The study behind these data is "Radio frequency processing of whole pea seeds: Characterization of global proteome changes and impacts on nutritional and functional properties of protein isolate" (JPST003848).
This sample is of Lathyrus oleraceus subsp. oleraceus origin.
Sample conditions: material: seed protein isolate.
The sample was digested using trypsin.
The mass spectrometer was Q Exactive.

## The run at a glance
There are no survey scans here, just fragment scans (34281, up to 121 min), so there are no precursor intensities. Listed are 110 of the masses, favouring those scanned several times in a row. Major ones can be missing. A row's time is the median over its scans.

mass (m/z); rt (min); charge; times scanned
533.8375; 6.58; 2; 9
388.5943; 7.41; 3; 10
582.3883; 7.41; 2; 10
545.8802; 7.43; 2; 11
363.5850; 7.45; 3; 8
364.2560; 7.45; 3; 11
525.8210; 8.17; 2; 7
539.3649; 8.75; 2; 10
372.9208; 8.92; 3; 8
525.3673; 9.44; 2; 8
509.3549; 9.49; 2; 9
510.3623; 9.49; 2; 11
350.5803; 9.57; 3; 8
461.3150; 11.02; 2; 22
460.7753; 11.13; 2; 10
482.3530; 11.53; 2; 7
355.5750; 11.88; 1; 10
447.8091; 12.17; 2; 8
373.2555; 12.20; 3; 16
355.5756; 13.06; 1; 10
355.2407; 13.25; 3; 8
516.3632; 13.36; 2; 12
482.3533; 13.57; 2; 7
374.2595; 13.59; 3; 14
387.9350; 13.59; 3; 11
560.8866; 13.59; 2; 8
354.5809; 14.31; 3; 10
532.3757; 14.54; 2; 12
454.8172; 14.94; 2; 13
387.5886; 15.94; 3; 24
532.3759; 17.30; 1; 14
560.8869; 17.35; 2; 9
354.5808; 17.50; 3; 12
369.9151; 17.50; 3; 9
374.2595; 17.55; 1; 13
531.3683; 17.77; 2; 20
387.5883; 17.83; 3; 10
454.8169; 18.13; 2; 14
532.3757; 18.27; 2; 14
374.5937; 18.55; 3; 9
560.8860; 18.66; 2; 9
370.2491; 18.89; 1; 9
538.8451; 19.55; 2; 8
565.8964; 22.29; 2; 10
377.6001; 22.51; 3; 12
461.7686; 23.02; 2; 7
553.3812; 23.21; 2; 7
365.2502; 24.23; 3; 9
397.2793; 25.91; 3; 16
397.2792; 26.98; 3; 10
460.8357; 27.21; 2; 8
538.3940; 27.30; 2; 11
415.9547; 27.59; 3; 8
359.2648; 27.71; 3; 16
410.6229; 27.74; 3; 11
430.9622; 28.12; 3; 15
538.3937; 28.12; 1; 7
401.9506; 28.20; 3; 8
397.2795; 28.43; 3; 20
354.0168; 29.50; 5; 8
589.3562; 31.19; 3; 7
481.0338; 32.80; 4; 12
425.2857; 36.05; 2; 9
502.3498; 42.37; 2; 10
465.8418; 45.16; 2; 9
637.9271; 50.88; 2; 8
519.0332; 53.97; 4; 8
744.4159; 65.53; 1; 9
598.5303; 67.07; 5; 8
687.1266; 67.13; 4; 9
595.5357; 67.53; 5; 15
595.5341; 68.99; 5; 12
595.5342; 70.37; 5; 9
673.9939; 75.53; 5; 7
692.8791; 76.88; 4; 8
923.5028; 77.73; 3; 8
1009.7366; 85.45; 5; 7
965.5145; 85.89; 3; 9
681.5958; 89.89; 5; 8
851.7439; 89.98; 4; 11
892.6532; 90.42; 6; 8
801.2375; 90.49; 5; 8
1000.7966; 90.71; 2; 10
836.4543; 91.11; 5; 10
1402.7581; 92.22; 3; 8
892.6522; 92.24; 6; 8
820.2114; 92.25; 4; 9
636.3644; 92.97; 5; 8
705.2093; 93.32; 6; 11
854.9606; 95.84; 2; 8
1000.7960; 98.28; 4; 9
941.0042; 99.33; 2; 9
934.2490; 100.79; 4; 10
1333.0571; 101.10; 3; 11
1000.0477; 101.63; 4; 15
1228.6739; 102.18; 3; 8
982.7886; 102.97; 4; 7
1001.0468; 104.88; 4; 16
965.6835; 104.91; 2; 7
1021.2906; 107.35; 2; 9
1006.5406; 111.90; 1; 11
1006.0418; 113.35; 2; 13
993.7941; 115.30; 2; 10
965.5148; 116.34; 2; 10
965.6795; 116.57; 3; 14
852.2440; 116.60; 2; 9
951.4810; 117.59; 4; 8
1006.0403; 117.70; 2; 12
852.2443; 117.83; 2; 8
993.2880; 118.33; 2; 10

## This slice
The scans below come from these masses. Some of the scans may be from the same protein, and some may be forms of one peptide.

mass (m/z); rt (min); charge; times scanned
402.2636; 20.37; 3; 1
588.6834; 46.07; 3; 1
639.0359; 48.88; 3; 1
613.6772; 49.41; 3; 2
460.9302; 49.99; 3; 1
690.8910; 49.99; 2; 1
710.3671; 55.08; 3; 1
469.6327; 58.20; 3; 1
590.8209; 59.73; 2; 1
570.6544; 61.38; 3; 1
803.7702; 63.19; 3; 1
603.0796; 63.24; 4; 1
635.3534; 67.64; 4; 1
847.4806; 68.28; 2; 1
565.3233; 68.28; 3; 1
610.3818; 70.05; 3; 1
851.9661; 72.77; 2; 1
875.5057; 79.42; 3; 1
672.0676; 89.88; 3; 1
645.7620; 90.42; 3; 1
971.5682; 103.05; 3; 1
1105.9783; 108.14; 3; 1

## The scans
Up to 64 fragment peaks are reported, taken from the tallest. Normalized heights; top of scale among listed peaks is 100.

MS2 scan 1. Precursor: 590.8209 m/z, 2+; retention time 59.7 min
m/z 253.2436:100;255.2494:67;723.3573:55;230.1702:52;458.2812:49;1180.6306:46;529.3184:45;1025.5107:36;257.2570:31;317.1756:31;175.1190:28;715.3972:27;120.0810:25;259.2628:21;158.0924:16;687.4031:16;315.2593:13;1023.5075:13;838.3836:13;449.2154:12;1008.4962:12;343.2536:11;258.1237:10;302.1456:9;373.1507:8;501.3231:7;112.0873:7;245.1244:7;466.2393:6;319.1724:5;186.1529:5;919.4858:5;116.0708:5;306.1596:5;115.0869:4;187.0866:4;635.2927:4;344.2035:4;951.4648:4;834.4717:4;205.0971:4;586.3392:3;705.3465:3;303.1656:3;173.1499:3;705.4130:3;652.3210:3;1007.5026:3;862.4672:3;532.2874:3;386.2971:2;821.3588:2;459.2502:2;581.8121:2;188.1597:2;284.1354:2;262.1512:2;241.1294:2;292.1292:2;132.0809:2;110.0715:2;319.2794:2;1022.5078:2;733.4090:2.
Best match: [TMT6plex]-IDAWFGSR [0.99]
Protein: 60S ribosomal protein L9 (KIW84_052217, A0A9D5AEV2)
Matched peaks:
112.0873  imm R-17
120.0810  imm F
158.0924  y1-17
175.1190  y1
205.0971  internal-FG
230.1702  cleaved tag
245.1244  y2-17
258.1237  internal-AW
262.1512  y2
292.1292  internal-FGS
302.1456  y3-17
315.2593  a1
319.1724  y3
343.2536  b1
373.1507  internal-DAW
449.2154  y4-17
458.2812  b2
466.2393  y4
501.3231  a3
529.3184  b3
581.8121  precursor-18^2
635.2927  y5-17
652.3210  y5
687.4031  a4
705.3465  y6-18
715.3972  b4
723.3573  y6
821.3588  y7-17
834.4717  a5
838.3836  y7
862.4672  b5
919.4858  b6
1180.6306  precursor

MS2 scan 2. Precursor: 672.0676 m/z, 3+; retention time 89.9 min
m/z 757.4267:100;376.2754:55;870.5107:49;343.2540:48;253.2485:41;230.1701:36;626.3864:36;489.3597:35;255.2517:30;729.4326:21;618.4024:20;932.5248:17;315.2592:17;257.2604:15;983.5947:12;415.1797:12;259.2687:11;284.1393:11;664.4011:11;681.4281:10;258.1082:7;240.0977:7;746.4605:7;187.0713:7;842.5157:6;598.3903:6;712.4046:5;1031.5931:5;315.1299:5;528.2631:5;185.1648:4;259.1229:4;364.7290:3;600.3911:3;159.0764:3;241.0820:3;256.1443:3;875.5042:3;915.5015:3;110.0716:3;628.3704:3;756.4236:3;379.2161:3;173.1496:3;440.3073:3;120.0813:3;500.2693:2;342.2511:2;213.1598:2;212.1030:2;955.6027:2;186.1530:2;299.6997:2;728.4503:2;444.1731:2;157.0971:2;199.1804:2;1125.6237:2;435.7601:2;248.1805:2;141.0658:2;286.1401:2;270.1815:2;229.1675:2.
Best match: [TMT6plex]-IPWMILVGEQEIK[TMT6plex] [0.99]
Protein: Anticodon-binding domain-containing protein (KIW84_062289, A0A9D4W8E6)
Matched peaks:
157.0971  internal-VG
159.0764  internal-GE-28
185.1648  internal-LV-28
187.0713  internal-GE
213.1598  internal-LV
230.1701  cleaved tag
240.0977  internal-EQ-18
256.1443  internal-PW-28
258.1082  internal-EQ
270.1815  internal-LVG
284.1393  internal-PW
286.1401  internal-VGE
315.1299  internal-GEQ
315.2592  a1
343.2540  b1
364.7290  y4-18^2
376.2754  y1
415.1797  internal-PWM
440.3073  b2
444.1731  internal-GEQE
489.3597  y2
528.2631  internal-PWMI
598.3903  a3
600.3911  y3-18
618.4024  y3
626.3864  b3
728.4503  y4-18
729.4326  y4-17
746.4605  y4
757.4267  b4
842.5157  a5
870.5107  b5
875.5042  y5
915.5015  y6-17
932.5248  y6
955.6027  a6
983.5947  b6
1031.5931  y7

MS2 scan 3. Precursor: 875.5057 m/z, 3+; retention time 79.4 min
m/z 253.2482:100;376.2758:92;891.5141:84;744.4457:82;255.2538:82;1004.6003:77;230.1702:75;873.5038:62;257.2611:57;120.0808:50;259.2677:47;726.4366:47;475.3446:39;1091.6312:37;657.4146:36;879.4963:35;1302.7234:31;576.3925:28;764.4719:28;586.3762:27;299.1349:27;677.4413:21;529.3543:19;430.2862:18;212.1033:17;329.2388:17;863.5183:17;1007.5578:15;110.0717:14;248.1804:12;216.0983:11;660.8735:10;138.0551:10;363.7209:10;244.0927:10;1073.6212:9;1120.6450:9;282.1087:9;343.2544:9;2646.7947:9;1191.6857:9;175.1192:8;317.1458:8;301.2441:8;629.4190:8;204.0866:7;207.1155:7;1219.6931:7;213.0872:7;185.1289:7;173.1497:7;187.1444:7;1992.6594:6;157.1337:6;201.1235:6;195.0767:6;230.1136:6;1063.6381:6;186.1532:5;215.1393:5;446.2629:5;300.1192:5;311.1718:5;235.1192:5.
Best match: [TMT6plex]-VTVGASFLSQTIALQDSTTVK[TMT6plex] [0.99]
Protein: Ras- protein rabf1 (KIW84_064916, A0A9D4WBI9)
Matched peaks:
120.0808  imm F
157.1337  internal-IA-28
185.1289  internal-IA
187.1444  internal-TI-28
201.1235  internal-TV
212.1033  internal-QT-18
215.1393  internal-TI
216.0983  internal-SQ
230.1136  internal-QT
230.1702  cleaved tag
244.0927  internal-QD
299.1349  internal-SQT-18
301.2441  a1
317.1458  internal-SQT
329.2388  b1
376.2758  y1
430.2862  b2
475.3446  y2
529.3543  b3
576.3925  y3
586.3762  b4
629.4190  a5
657.4146  b5
677.4413  y4
726.4366  b6-18
744.4457  b6
764.4719  y5
863.5183  a7
873.5038  b7-18
879.4963  y6
891.5141  b7
1004.6003  b8
1007.5578  y7
1063.6381  a9
1073.6212  b9-18
1091.6312  b9
1120.6450  y8
1191.6857  y9
1219.6931  b10
1302.7234  b11-18

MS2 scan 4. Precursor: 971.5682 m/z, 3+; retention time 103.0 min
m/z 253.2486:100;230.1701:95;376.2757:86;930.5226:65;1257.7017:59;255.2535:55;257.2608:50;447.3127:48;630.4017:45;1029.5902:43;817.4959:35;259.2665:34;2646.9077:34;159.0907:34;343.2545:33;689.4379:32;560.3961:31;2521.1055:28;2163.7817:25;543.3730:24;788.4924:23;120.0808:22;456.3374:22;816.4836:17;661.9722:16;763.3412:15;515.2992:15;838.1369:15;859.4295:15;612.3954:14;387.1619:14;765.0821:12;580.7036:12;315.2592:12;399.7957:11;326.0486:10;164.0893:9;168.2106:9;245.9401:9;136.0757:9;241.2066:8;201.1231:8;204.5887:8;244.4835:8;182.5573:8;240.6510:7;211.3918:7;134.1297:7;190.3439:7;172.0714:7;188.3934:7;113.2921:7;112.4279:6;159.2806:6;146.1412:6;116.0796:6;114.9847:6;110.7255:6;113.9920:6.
Best match: [TMT6plex]-LLSSWNVLDIGTGNGLLLQELAK[TMT6plex] [0.99]
Protein: Protein-lysine N-methyltransferase KIW84_033213 (KIW84_033213, A0A9D4XWA2)
Matched peaks:
159.0907  imm W
172.0714  internal-GN
201.1231  internal-LS
230.1701  cleaved tag
315.2592  a1
343.2545  b1
376.2757  y1
447.3127  y2
456.3374  b2
543.3730  b3
560.3961  y3
612.3954  b4-18
630.4017  b4
689.4379  y4
816.4836  b5
817.4959  y5
930.5226  b6
1029.5902  b7
1257.7017  b9

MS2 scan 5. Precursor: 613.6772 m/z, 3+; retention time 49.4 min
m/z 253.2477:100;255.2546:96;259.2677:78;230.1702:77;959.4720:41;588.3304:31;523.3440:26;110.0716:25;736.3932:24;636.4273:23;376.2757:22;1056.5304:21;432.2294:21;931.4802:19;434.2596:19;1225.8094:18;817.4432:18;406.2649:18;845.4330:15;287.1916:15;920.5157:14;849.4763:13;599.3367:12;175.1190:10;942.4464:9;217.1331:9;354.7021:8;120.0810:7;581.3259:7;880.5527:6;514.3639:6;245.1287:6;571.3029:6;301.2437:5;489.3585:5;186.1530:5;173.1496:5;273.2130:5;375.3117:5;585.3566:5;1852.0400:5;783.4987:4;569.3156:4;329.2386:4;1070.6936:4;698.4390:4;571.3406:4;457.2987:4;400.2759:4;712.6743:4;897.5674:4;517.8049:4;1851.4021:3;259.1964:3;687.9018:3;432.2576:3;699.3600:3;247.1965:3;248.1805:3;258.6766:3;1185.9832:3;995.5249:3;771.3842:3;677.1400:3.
Best match: unknown

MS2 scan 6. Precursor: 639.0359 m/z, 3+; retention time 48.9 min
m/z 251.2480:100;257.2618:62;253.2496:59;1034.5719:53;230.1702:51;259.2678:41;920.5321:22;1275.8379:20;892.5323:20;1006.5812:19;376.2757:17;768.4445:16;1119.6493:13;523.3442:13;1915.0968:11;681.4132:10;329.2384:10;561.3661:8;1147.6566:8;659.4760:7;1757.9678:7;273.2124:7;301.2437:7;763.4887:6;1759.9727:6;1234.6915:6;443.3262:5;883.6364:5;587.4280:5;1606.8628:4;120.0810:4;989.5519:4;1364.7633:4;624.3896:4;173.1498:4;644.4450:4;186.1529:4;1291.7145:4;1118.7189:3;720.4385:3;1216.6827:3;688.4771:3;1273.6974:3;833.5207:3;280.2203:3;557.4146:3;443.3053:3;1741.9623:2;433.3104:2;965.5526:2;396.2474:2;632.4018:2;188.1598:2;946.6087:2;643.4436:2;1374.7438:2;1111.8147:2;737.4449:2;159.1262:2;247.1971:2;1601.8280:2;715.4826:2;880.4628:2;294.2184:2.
Best match: [Acetyl]-M[Oxidation]SQK[TMT6plex]DK[TMT6plex]GTFK[TMT6plex] [0.45]
Protein: Uncharacterized protein (KIW84_030042, A0A9D5AYT0), if the peptide is right
Matched peaks:
120.0810  imm F
230.1702  cleaved tag
376.2757  y1
523.3442  y2
624.3896  y3
681.4132  y4
1216.6827  b6-18
1234.6915  b6
1273.6974  b7-18
1291.7145  b7
1374.7438  b8-18
1915.0968  precursor

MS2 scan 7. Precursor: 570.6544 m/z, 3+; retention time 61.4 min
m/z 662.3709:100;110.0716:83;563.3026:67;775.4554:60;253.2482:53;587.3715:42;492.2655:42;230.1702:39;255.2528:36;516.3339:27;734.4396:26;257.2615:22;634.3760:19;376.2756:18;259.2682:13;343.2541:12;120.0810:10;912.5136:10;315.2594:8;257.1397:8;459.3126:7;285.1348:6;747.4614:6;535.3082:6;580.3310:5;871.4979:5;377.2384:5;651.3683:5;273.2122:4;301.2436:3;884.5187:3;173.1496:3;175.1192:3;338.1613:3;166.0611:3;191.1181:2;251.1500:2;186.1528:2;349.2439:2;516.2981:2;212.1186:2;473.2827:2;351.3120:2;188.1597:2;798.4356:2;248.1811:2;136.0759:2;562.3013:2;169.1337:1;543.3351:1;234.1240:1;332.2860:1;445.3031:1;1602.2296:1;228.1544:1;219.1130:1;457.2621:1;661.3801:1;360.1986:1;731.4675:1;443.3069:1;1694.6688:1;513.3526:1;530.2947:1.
Best match: [TMT6plex]-FDAVIHFAGM[Oxidation]K[TMT6plex] [0.99]
Protein: UDP-glucose 4-epimerase (KIW84_025439, A0A9D5BDK5)
Matched peaks:
110.0716  imm H
120.0810  imm F
191.1181  internal-FA-28
219.1130  internal-FA
230.1702  cleaved tag
251.1500  internal-IH
257.1397  internal-HF-28
285.1348  internal-HF
349.2439  a1
376.2756  y1
377.2384  b1
459.3126  y2-64
492.2655  b2
516.3339  y3-64
530.2947  b7^2
535.3082  a3
563.3026  b3
580.3310  y3
587.3715  y4-64
634.3760  a4
651.3683  y4
662.3709  b4
734.4396  y5-64
747.4614  a5
775.4554  b5
798.4356  y5
871.4979  y6-64
884.5187  a6
912.5136  b6

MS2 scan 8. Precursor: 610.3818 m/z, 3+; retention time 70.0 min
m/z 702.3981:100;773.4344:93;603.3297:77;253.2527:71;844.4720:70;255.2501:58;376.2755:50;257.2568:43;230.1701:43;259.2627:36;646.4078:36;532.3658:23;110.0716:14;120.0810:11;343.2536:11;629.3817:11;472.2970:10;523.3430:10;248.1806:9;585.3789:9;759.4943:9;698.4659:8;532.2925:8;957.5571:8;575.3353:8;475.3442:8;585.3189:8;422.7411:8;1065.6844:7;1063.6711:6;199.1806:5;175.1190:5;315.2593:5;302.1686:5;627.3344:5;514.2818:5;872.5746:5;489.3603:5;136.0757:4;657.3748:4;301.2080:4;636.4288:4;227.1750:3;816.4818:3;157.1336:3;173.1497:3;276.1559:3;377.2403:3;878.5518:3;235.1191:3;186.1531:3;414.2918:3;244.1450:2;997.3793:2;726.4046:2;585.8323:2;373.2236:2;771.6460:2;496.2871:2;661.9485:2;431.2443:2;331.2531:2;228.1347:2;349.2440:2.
Best match: [TMT6plex]-GGSTAVAAILINGVK[TMT6plex] [0.99]
Protein: protein-serine/threonine phosphatase (KIW84_072364, A0A9D4ZU94)
Matched peaks:
199.1806  internal-IL-28
227.1750  internal-IL
228.1347  internal-IN
230.1701  cleaved tag
376.2755  y1
431.2443  b3
475.3442  y2
514.2818  b4-18
532.2925  b4
532.3658  y3
575.3353  a5
585.3189  b5-18
603.3297  b5
629.3817  y4-17
646.4078  y4
702.3981  b6
759.4943  y5
773.4344  b7
816.4818  a8
844.4720  b8
872.5746  y6
957.5571  b9

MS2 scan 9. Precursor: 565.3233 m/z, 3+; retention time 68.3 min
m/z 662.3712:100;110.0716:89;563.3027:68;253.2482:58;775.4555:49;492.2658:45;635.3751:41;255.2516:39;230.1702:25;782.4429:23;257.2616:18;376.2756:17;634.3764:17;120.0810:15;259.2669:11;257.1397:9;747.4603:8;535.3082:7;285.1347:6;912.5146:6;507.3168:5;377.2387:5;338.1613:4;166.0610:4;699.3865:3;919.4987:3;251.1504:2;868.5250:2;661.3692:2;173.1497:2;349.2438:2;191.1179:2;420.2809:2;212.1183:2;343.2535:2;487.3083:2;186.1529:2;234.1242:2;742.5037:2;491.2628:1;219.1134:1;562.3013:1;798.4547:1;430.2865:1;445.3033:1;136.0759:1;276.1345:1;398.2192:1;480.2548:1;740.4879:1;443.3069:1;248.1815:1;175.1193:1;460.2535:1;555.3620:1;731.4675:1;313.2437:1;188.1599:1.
Compared with scan 7, this peptide measures about 15.99 Da lighter. Recurring here: that scan's b1, b2, b3, b4, b5, b6 and y1. Moved by the same mass: scan 7's y4 to 635.3751, y5 to 782.4429.
Best match: [TMT6plex]-FDAVIHFAGMK[TMT6plex] [0.99]
Protein: UDP-glucose 4-epimerase (KIW84_025439, A0A9D5BDK5)
Matched peaks:
110.0716  imm H
120.0810  imm F
191.1179  internal-FA-28
219.1134  internal-FA
230.1702  cleaved tag
251.1504  internal-IH
257.1397  internal-HF-28
276.1345  internal-FAG
285.1347  internal-HF
349.2438  a1
376.2756  y1
377.2387  b1
398.2192  internal-IHF
460.2535  y6^2
492.2658  b2
507.3168  y2
535.3082  a3
563.3027  b3
634.3764  a4
635.3751  y4
662.3712  b4
747.4603  a5
775.4555  b5
782.4429  y5
912.5146  b6
919.4987  y6

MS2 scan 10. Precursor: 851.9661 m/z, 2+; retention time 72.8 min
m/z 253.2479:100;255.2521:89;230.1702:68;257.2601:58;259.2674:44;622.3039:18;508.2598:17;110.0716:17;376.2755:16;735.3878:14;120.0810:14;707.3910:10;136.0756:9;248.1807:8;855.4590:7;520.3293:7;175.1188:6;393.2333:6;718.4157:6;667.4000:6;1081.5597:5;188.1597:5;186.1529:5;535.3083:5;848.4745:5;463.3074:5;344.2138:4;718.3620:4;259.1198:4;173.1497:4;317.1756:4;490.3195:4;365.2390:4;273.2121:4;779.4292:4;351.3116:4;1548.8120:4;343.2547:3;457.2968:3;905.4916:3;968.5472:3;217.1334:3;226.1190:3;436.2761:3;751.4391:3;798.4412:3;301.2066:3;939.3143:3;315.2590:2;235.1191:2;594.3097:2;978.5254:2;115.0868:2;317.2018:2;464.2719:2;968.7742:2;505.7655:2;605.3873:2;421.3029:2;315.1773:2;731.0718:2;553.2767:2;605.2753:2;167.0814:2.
Best match: [TMT6plex]-YDNLIGMFGSK[TMT6plex] [0.99]
Protein: Anticodon-binding domain-containing protein (KIW84_062289, A0A9D4W8E6)
Matched peaks:
120.0810  imm F
136.0756  imm Y
230.1702  cleaved tag
365.2390  a1
376.2755  y1
393.2333  b1
463.3074  y2
508.2598  b2
520.3293  y3
594.3097  a3
605.2753  b3-17
622.3039  b3
667.4000  y4
707.3910  a4
718.3620  b4-17
735.3878  b4
798.4412  y5
848.4745  b5
855.4590  y6
905.4916  b6
968.5472  y7

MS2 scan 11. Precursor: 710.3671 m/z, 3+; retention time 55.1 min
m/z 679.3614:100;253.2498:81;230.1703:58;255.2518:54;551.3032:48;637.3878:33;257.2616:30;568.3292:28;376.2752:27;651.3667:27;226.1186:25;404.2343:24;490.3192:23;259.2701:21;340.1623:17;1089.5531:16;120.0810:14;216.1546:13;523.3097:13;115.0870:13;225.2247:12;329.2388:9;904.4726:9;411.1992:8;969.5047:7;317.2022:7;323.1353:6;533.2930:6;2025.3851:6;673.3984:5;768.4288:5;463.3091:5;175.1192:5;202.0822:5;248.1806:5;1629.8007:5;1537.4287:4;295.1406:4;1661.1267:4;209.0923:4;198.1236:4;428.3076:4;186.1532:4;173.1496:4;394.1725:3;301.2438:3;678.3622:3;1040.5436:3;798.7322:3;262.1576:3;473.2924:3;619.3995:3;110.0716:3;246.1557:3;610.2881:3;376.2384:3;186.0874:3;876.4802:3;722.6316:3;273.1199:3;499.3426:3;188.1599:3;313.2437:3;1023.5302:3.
Best match: [TMT6plex]-SSFQPQNAASNMFNK[TMT6plex] [0.99]
Protein: UDP-glucose 4-epimerase (KIW84_025439, A0A9D5BDK5)
Matched peaks:
120.0810  imm F
230.1703  cleaved tag
273.1199  internal-ASN
317.2022  b1
340.1623  internal-PQN
376.2384  a2
376.2752  y1
404.2343  b2
411.1992  internal-PQNA
473.2924  y2-17
490.3192  y2
523.3097  a3
533.2930  b3-18
551.3032  b3
637.3878  y3
651.3667  a4
679.3614  b4
768.4288  y4
876.4802  a6
904.4726  b6
969.5047  y6
1040.5436  y7
1089.5531  b8

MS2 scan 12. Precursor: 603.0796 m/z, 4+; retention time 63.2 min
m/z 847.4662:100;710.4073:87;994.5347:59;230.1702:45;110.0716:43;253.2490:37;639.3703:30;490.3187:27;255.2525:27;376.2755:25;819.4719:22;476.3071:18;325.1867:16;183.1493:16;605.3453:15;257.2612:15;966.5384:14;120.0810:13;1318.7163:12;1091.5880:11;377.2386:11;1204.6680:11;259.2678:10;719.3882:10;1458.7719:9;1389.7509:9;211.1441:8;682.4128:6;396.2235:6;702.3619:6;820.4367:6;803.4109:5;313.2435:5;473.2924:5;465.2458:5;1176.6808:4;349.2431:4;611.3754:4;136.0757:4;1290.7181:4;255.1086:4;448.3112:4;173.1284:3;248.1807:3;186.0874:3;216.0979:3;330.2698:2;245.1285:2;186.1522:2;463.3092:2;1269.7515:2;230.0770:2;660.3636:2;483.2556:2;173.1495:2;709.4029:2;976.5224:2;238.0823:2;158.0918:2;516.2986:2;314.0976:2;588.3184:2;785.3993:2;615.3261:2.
Best match: [TMT6plex]-FVYAHFPINASITNDNK[TMT6plex] [0.99]
Protein: 60S ribosomal protein L9 (KIW84_052217, A0A9D5AEV2)
Matched peaks:
110.0716  imm H
120.0810  imm F
136.0757  imm Y
158.0918  internal-NA-28
183.1493  internal-PI-28
186.0874  internal-NA
211.1441  internal-PI
216.0979  internal-TN
230.0770  internal-ND
230.1702  cleaved tag
245.1285  internal-FP
325.1867  internal-PIN
349.2431  a1
376.2755  y1
377.2386  b1
396.2235  internal-PINA
448.3112  a2
473.2924  y2-17
476.3071  b2
483.2556  internal-PINAS
490.3187  y2
588.3184  y3-17
605.3453  y3
611.3754  a3
639.3703  b3
682.4128  a4
702.3619  y4-17
710.4073  b4
719.3882  y4
803.4109  y5-17
819.4719  a5
820.4367  y5
847.4662  b5
966.5384  a6
976.5224  b6-18
994.5347  b6
1091.5880  b7
1176.6808  a8
1204.6680  b8
1290.7181  a9
1318.7163  b9
1389.7509  b10
1458.7719  b11-18

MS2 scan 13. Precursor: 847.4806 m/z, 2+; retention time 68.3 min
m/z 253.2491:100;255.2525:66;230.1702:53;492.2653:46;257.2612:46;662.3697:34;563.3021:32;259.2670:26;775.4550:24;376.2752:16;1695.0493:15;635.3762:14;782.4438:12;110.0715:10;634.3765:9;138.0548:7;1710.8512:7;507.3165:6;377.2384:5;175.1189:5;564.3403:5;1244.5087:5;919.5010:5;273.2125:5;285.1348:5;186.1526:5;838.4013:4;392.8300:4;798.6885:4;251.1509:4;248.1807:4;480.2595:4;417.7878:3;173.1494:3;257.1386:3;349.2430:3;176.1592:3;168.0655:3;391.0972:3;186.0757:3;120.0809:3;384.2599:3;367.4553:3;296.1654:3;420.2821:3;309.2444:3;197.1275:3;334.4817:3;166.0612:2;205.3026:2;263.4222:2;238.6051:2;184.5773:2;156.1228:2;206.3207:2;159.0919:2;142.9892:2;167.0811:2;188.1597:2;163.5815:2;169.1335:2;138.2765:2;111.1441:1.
Same neutral mass as scan 9, in a different charge state and at about the same time. The peaks in common include scan 9's b3, b4, b5, y1, y2, y4, y5 and y6.
Best match: [TMT6plex]-FDAVIHFAGMK[TMT6plex] [0.99]
Protein: UDP-glucose 4-epimerase (KIW84_025439, A0A9D5BDK5)
Matched peaks:
110.0715  imm H
120.0809  imm F
230.1702  cleaved tag
349.2430  a1
376.2752  y1
377.2384  b1
492.2653  b2
507.3165  y2
563.3021  b3
564.3403  y3
634.3765  a4
635.3762  y4
662.3697  b4
775.4550  b5
782.4438  y5
919.5010  y6

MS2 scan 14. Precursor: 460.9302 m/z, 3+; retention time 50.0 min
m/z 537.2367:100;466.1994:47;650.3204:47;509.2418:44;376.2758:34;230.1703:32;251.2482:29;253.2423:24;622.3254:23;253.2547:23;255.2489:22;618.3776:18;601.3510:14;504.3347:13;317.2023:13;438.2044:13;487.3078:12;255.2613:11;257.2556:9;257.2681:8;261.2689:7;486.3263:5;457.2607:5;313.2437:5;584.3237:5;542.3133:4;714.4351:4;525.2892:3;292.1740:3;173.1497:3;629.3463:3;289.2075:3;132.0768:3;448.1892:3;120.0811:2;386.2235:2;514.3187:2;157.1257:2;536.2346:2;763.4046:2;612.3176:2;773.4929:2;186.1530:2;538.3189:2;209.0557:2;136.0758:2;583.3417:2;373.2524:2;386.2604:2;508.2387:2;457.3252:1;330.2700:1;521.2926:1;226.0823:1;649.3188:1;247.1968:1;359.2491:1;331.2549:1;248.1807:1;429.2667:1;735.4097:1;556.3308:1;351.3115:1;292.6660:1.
Best match: [+229.1629]-SC[+45.9877]ALINQK[+229.1629] [0.90]
Protein: 60S ribosomal protein L9 (KIW84_052217, A0A9D5AEV2)
Matched peaks:
230.1703  cleaved tag
289.2075  a1
317.2023  b1
359.2491  y1-17
376.2758  y1
438.2044  a2
448.1892  b2-18
466.1994  b2
486.3263  y2-18
487.3078  y2-17
504.3347  y2
509.2418  a3
537.2367  b3
601.3510  y3-17
618.3776  y3
622.3254  a4
650.3204  b4
714.4351  y4-17
735.4097  a5
763.4046  b5

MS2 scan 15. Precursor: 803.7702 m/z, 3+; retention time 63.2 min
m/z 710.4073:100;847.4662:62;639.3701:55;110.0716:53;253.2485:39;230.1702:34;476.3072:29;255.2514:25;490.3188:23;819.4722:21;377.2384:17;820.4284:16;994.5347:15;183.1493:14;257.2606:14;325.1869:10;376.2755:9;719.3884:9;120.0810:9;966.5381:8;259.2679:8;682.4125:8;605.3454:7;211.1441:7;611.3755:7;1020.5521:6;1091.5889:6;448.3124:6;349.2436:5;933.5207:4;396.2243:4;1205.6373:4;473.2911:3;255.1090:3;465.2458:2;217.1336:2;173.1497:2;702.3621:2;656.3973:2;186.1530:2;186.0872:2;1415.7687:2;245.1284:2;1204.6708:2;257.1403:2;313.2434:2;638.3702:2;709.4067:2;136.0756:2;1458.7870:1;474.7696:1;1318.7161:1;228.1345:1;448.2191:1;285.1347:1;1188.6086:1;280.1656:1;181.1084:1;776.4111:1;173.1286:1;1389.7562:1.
The same neutral mass as scan 12, in a different charge state and at about the same time. The peaks in common include that scan's b8, b9, b10, y1, y2, y3, y4 and y5.
Best match: [TMT6plex]-FVYAHFPINASITNDNK[TMT6plex] [0.99]
Protein: 60S ribosomal protein L9 (KIW84_052217, A0A9D5AEV2)
Matched peaks:
110.0716  imm H
120.0810  imm F
136.0756  imm Y
183.1493  internal-PI-28
186.0872  internal-NA
211.1441  internal-PI
217.1336  internal-FP-28
228.1345  internal-IN
230.1702  cleaved tag
245.1284  internal-FP
257.1403  internal-HF-28
285.1347  internal-HF
325.1869  internal-PIN
349.2436  a1
376.2755  y1
377.2384  b1
396.2243  internal-PINA
448.3124  a2
473.2911  y2-17
476.3072  b2
490.3188  y2
605.3454  y3
611.3755  a3
639.3701  b3
682.4125  a4
702.3621  y4-17
710.4073  b4
719.3884  y4
819.4722  a5
820.4284  y5
847.4662  b5
933.5207  y6
966.5381  a6
994.5347  b6
1020.5521  y7
1091.5889  b7
1188.6086  y9-17
1204.6708  b8
1205.6373  y9
1318.7161  b9
1389.7562  b10
1415.7687  y11

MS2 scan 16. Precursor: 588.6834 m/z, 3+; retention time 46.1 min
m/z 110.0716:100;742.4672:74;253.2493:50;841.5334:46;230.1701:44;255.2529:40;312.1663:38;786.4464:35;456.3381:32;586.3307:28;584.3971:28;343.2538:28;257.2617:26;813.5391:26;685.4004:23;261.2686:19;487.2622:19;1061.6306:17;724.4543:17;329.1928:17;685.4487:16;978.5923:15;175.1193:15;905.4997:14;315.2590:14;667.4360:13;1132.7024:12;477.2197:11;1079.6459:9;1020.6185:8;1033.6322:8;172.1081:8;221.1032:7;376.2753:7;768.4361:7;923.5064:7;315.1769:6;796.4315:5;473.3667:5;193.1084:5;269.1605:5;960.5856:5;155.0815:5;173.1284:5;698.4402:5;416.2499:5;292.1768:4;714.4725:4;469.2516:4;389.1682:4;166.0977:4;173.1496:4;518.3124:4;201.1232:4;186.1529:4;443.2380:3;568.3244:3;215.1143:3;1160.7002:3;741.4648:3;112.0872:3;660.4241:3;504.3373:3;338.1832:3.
Best match: [TMT6plex]-ILQTGVHTVVGTPGR [0.99]
Protein: a variant or close relative of RNA helicase (KIW84_013648, Q8H1A5)
Matched peaks:
110.0716  imm H
112.0872  imm R-17
155.0815  internal-PG
173.1284  internal-TV-28
175.1193  y1
201.1232  internal-TV
215.1143  y2-17
230.1701  cleaved tag
312.1663  y3-17
315.2590  a1
329.1928  y3
338.1832  internal-VHT
343.2538  b1
456.3381  b2
469.2516  y5-18
487.2622  y5
568.3244  y6-18
584.3971  b3
586.3307  y6
667.4360  b4-18
685.4004  y7
685.4487  b4
714.4725  a5
724.4543  b5-18
742.4672  b5
768.4361  y8-18
786.4464  y8
813.5391  a6
841.5334  b6
905.4997  y9-18
923.5064  y9
960.5856  b7-18
978.5923  b7
1061.6306  b8-18
1079.6459  b8
1160.7002  b9-18

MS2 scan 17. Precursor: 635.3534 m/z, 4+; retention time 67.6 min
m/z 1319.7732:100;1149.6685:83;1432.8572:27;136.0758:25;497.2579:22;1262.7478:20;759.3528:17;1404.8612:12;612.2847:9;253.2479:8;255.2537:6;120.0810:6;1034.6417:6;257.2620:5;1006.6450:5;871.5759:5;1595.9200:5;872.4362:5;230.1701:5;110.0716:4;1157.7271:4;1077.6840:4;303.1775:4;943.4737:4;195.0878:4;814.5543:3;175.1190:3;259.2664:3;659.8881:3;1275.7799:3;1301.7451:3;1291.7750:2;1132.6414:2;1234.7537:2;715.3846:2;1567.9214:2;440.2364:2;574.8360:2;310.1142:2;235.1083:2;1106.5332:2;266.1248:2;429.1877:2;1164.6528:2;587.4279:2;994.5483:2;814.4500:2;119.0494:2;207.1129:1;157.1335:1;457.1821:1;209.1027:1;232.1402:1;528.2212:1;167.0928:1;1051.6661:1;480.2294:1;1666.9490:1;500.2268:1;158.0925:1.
Best match: [TMT6plex]-K[TMT6plex]LNGYDLGLYAIFDGHAGR [0.99]
Protein: protein-serine/threonine phosphatase (KIW84_072364, A0A9D4ZU94)
Matched peaks:
110.0716  imm H
120.0810  imm F
136.0758  imm Y
158.0925  y1-17
167.0928  internal-GH-28
175.1190  y1
195.0878  internal-GH
207.1129  internal-YA-28
209.1027  internal-HA
230.1701  cleaved tag
232.1402  y2
235.1083  internal-YA
266.1248  internal-GHA
303.1775  y3
310.1142  internal-DGH
440.2364  y4
457.1821  internal-FDGH
480.2294  y5-17
497.2579  y5
587.4279  b1
612.2847  y6
759.3528  y7
814.5543  b3
871.5759  b4
872.4362  y8
943.4737  y9
1006.6450  a5
1034.6417  b5
1106.5332  y10
1132.6414  b6-17
1149.6685  b6
1234.7537  a7
1262.7478  b7
1291.7750  a8
1319.7732  b8
1404.8612  a9
1432.8572  b9
1567.9214  a10
1595.9200  b10
1666.9490  b11

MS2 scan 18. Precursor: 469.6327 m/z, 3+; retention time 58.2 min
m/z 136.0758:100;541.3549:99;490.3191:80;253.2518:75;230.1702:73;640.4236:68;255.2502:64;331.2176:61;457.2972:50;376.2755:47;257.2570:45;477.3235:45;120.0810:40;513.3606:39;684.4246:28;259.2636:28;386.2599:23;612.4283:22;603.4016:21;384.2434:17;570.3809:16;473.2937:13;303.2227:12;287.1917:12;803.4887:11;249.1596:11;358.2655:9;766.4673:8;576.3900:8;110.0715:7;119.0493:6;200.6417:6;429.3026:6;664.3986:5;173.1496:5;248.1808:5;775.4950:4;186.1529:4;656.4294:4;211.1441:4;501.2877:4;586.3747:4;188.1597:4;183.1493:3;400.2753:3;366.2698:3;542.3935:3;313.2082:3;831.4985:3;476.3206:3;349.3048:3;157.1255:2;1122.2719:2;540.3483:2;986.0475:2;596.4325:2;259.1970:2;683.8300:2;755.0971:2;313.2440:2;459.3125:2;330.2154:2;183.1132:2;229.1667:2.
Best match: [TMT6plex]-GVAINFVTK[TMT6plex] [0.99]
Protein: RNA helicase (KIW84_013648, Q8H1A5)
Matched peaks:
120.0810  imm F
230.1702  cleaved tag
259.1970  a1
287.1917  b1
358.2655  a2
376.2755  y1
386.2599  b2
429.3026  a3
457.2972  b3
459.3125  y2-18
477.3235  y2
570.3809  b4
576.3900  y3
656.4294  a5
684.4246  b5
831.4985  b6

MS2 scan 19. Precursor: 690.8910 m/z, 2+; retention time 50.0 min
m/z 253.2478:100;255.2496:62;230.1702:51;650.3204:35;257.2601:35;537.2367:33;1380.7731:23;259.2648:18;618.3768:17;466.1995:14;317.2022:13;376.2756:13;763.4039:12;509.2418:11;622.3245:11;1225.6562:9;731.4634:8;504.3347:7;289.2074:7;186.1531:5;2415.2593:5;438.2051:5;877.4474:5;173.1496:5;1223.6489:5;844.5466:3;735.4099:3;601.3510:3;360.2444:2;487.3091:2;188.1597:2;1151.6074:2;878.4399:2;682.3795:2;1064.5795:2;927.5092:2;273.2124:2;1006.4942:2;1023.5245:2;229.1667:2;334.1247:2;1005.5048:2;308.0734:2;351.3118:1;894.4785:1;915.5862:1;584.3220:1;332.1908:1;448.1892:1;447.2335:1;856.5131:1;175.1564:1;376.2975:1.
Same neutral mass as scan 14, in a different charge state and at about the same time. The peaks in common include scan 14's b1, b2, b3, b4, b5, y1, y2 and y3.
Best match: [+229.1629]-SC[+45.9877]ALINQK[+229.1629] [0.90]
Protein: 60S ribosomal protein L9 (KIW84_052217, A0A9D5AEV2)
Matched peaks:
230.1702  cleaved tag
289.2074  a1
317.2022  b1
334.1247  internal-C[+45.9877]AL
376.2756  y1
438.2051  a2
448.1892  b2-18
466.1995  b2
487.3091  y2-17
504.3347  y2
509.2418  a3
537.2367  b3
601.3510  y3-17
618.3768  y3
622.3245  a4
650.3204  b4
682.3795  precursor-17^2
731.4634  y4
735.4099  a5
763.4039  b5
844.5466  y5
877.4474  b6
915.5862  y6
1005.5048  b7
1064.5795  y7
1380.7731  precursor

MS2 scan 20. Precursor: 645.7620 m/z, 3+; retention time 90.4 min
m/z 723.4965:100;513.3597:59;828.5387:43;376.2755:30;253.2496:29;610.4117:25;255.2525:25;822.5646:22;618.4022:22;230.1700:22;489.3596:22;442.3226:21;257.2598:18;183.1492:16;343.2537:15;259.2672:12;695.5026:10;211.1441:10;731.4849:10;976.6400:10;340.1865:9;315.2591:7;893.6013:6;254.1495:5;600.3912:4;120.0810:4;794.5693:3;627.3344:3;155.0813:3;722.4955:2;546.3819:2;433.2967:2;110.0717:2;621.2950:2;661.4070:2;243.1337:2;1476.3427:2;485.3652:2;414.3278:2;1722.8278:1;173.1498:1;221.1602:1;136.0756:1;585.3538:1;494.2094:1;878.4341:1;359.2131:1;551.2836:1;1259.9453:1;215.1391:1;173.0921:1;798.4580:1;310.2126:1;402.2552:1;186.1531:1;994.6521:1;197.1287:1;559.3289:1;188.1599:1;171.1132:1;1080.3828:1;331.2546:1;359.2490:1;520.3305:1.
Best match: [TMT6plex]-IVAPLVATLPLEIK[TMT6plex] [0.99]
Protein: ATP citrate synthase (KIW84_023126, A0A9D4YG27)
Matched peaks:
155.0813  internal-AT-18
171.1132  internal-VA
173.0921  internal-AT
183.1492  internal-PL-28
197.1287  internal-TL-18
211.1441  internal-PL
215.1391  internal-TL
230.1700  cleaved tag
243.1337  internal-LE
310.2126  internal-PLV
315.2591  a1
340.1865  internal-PLE
343.2537  b1
359.2490  y1-17
376.2755  y1
414.3278  a2
442.3226  b2
485.3652  a3
489.3596  y2
513.3597  b3
600.3912  y3-18
610.4117  b4
618.4022  y3
695.5026  a5
723.4965  b5
731.4849  y4
794.5693  a6
822.5646  b6
828.5387  y5
893.6013  b7
976.6400  b8-18
994.6521  b8

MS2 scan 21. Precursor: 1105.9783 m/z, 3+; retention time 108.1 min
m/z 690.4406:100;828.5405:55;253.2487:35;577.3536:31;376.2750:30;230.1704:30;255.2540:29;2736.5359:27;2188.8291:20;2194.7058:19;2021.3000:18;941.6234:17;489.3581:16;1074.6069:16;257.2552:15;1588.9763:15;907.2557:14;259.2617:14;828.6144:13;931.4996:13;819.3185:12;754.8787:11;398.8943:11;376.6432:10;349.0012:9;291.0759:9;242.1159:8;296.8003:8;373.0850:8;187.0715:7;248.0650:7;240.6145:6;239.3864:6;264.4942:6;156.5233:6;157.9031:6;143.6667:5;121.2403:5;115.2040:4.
Best match: [TMT6plex]-TVFIPTGESLTSENISALIATLPLEIK[TMT6plex] [0.90]
Protein: a variant or close relative of ATP citrate synthase (KIW84_023126, A0A9D4YG27)
Matched peaks:
230.1704  cleaved tag
376.2750  y1
489.3581  y2
577.3536  b3
690.4406  b4
828.5405  y5
941.6234  y6
1074.6069  b8

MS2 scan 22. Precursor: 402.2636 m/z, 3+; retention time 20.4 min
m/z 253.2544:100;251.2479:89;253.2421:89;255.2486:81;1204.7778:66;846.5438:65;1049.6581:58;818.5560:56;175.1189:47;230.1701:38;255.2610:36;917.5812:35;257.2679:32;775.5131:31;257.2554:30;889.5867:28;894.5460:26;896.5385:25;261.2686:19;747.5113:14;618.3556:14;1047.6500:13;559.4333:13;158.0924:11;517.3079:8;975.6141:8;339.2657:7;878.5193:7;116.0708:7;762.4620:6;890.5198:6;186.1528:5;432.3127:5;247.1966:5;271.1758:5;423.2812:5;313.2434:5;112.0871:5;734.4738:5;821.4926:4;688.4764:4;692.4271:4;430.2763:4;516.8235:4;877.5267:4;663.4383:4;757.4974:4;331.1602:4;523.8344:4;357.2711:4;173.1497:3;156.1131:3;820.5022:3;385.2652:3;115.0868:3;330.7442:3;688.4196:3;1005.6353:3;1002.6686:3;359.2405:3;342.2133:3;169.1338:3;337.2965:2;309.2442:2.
Best match: [TMT6plex]-K[TMT6plex]TSAAIR [0.99]
Protein: 60S ribosomal protein L9 (KIW84_052217, A0A9D5AEV2)
Matched peaks:
112.0871  imm R-17
158.0924  y1-17
175.1189  y1
230.1701  cleaved tag
271.1758  y2-17
331.1602  internal-TSAA
342.2133  y3-17
359.2405  y3
430.2763  y4
517.3079  y5
559.4333  a1
618.3556  y6
688.4764  b2
747.5113  a3
757.4974  b3-18
775.5131  b3
846.5438  b4
889.5867  a5
917.5812  b5
1204.7778  precursor

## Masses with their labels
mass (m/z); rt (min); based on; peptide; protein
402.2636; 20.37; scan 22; [TMT6plex]-K[TMT6plex]TSAAIR; 60S ribosomal protein L9 (A0A9D5AEV2)
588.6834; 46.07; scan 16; [TMT6plex]-ILQTGVHTVVGTPGR; a variant or close relative of RNA helicase (Q8H1A5)
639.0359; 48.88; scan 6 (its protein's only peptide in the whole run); [Acetyl]-M[Oxidation]SQK[TMT6plex]DK[TMT6plex]GTFK[TMT6plex] (only a guess); Uncharacterized protein (A0A9D5AYT0), if the peptide is right (rests on one peptide)
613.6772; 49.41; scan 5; no label; -
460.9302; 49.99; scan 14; [+229.1629]-SC[+45.9877]ALINQK[+229.1629]; 60S ribosomal protein L9 (A0A9D5AEV2)
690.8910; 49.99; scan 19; [+229.1629]-SC[+45.9877]ALINQK[+229.1629]; 60S ribosomal protein L9 (A0A9D5AEV2)
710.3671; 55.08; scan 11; [TMT6plex]-SSFQPQNAASNMFNK[TMT6plex]; UDP-glucose 4-epimerase (A0A9D5BDK5)
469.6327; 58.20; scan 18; [TMT6plex]-GVAINFVTK[TMT6plex]; RNA helicase (Q8H1A5)
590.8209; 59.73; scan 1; [TMT6plex]-IDAWFGSR; 60S ribosomal protein L9 (A0A9D5AEV2)
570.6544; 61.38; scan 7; [TMT6plex]-FDAVIHFAGM[Oxidation]K[TMT6plex]; UDP-glucose 4-epimerase (A0A9D5BDK5)
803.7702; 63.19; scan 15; [TMT6plex]-FVYAHFPINASITNDNK[TMT6plex]; 60S ribosomal protein L9 (A0A9D5AEV2)
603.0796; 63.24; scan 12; [TMT6plex]-FVYAHFPINASITNDNK[TMT6plex]; 60S ribosomal protein L9 (A0A9D5AEV2)
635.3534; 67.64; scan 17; [TMT6plex]-K[TMT6plex]LNGYDLGLYAIFDGHAGR; protein-serine/threonine phosphatase (A0A9D4ZU94)
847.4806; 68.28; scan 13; [TMT6plex]-FDAVIHFAGMK[TMT6plex]; UDP-glucose 4-epimerase (A0A9D5BDK5)
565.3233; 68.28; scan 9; [TMT6plex]-FDAVIHFAGMK[TMT6plex]; UDP-glucose 4-epimerase (A0A9D5BDK5)
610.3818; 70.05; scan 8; [TMT6plex]-GGSTAVAAILINGVK[TMT6plex]; protein-serine/threonine phosphatase (A0A9D4ZU94)
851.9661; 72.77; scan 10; [TMT6plex]-YDNLIGMFGSK[TMT6plex]; Anticodon-binding domain-containing protein (A0A9D4W8E6)
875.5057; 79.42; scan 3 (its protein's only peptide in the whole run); [TMT6plex]-VTVGASFLSQTIALQDSTTVK[TMT6plex]; Ras- protein rabf1 (A0A9D4WBI9) (rests on one peptide)
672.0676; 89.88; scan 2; [TMT6plex]-IPWMILVGEQEIK[TMT6plex]; Anticodon-binding domain-containing protein (A0A9D4W8E6)
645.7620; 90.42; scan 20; [TMT6plex]-IVAPLVATLPLEIK[TMT6plex]; ATP citrate synthase (A0A9D4YG27)
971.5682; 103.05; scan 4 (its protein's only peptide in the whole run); [TMT6plex]-LLSSWNVLDIGTGNGLLLQELAK[TMT6plex]; Protein-lysine N-methyltransferase KIW84_033213 (A0A9D4XWA2) (rests on one peptide)
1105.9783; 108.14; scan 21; [TMT6plex]-TVFIPTGESLTSENISALIATLPLEIK[TMT6plex]; a variant or close relative of ATP citrate synthase (A0A9D4YG27)

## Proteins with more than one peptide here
- Scans 1, 12, 14, 15, 19 and 22: 4 peptides of 60S ribosomal protein L9 (KIW84_052217, A0A9D5AEV2). These scans cover residues 107-121, 144-160 and 207-214 of its 241 residues.
- Scans 2 and 10: 2 peptides of Anticodon-binding domain-containing protein (KIW84_062289, A0A9D4W8E6). These scans cover residues 15-25 and 107-119 of its 153 residues.
- Scans 7, 9, 11 and 13: 2 peptides of UDP-glucose 4-epimerase (KIW84_025439, A0A9D5BDK5). These scans cover residues 30-44 and 120-130 of its 389 residues.
- Scans 8 and 17: 2 peptides of protein-serine/threonine phosphatase (KIW84_072364, A0A9D4ZU94). These scans cover residues 98-116 and 164-178 of its 320 residues.
- Scans 16 and 18: 2 peptides of RNA helicase (KIW84_013648, Q8H1A5) or of its close relatives.
- Scans 20 and 21: 2 peptides of ATP citrate synthase (KIW84_023126, A0A9D4YG27) or of its close relatives.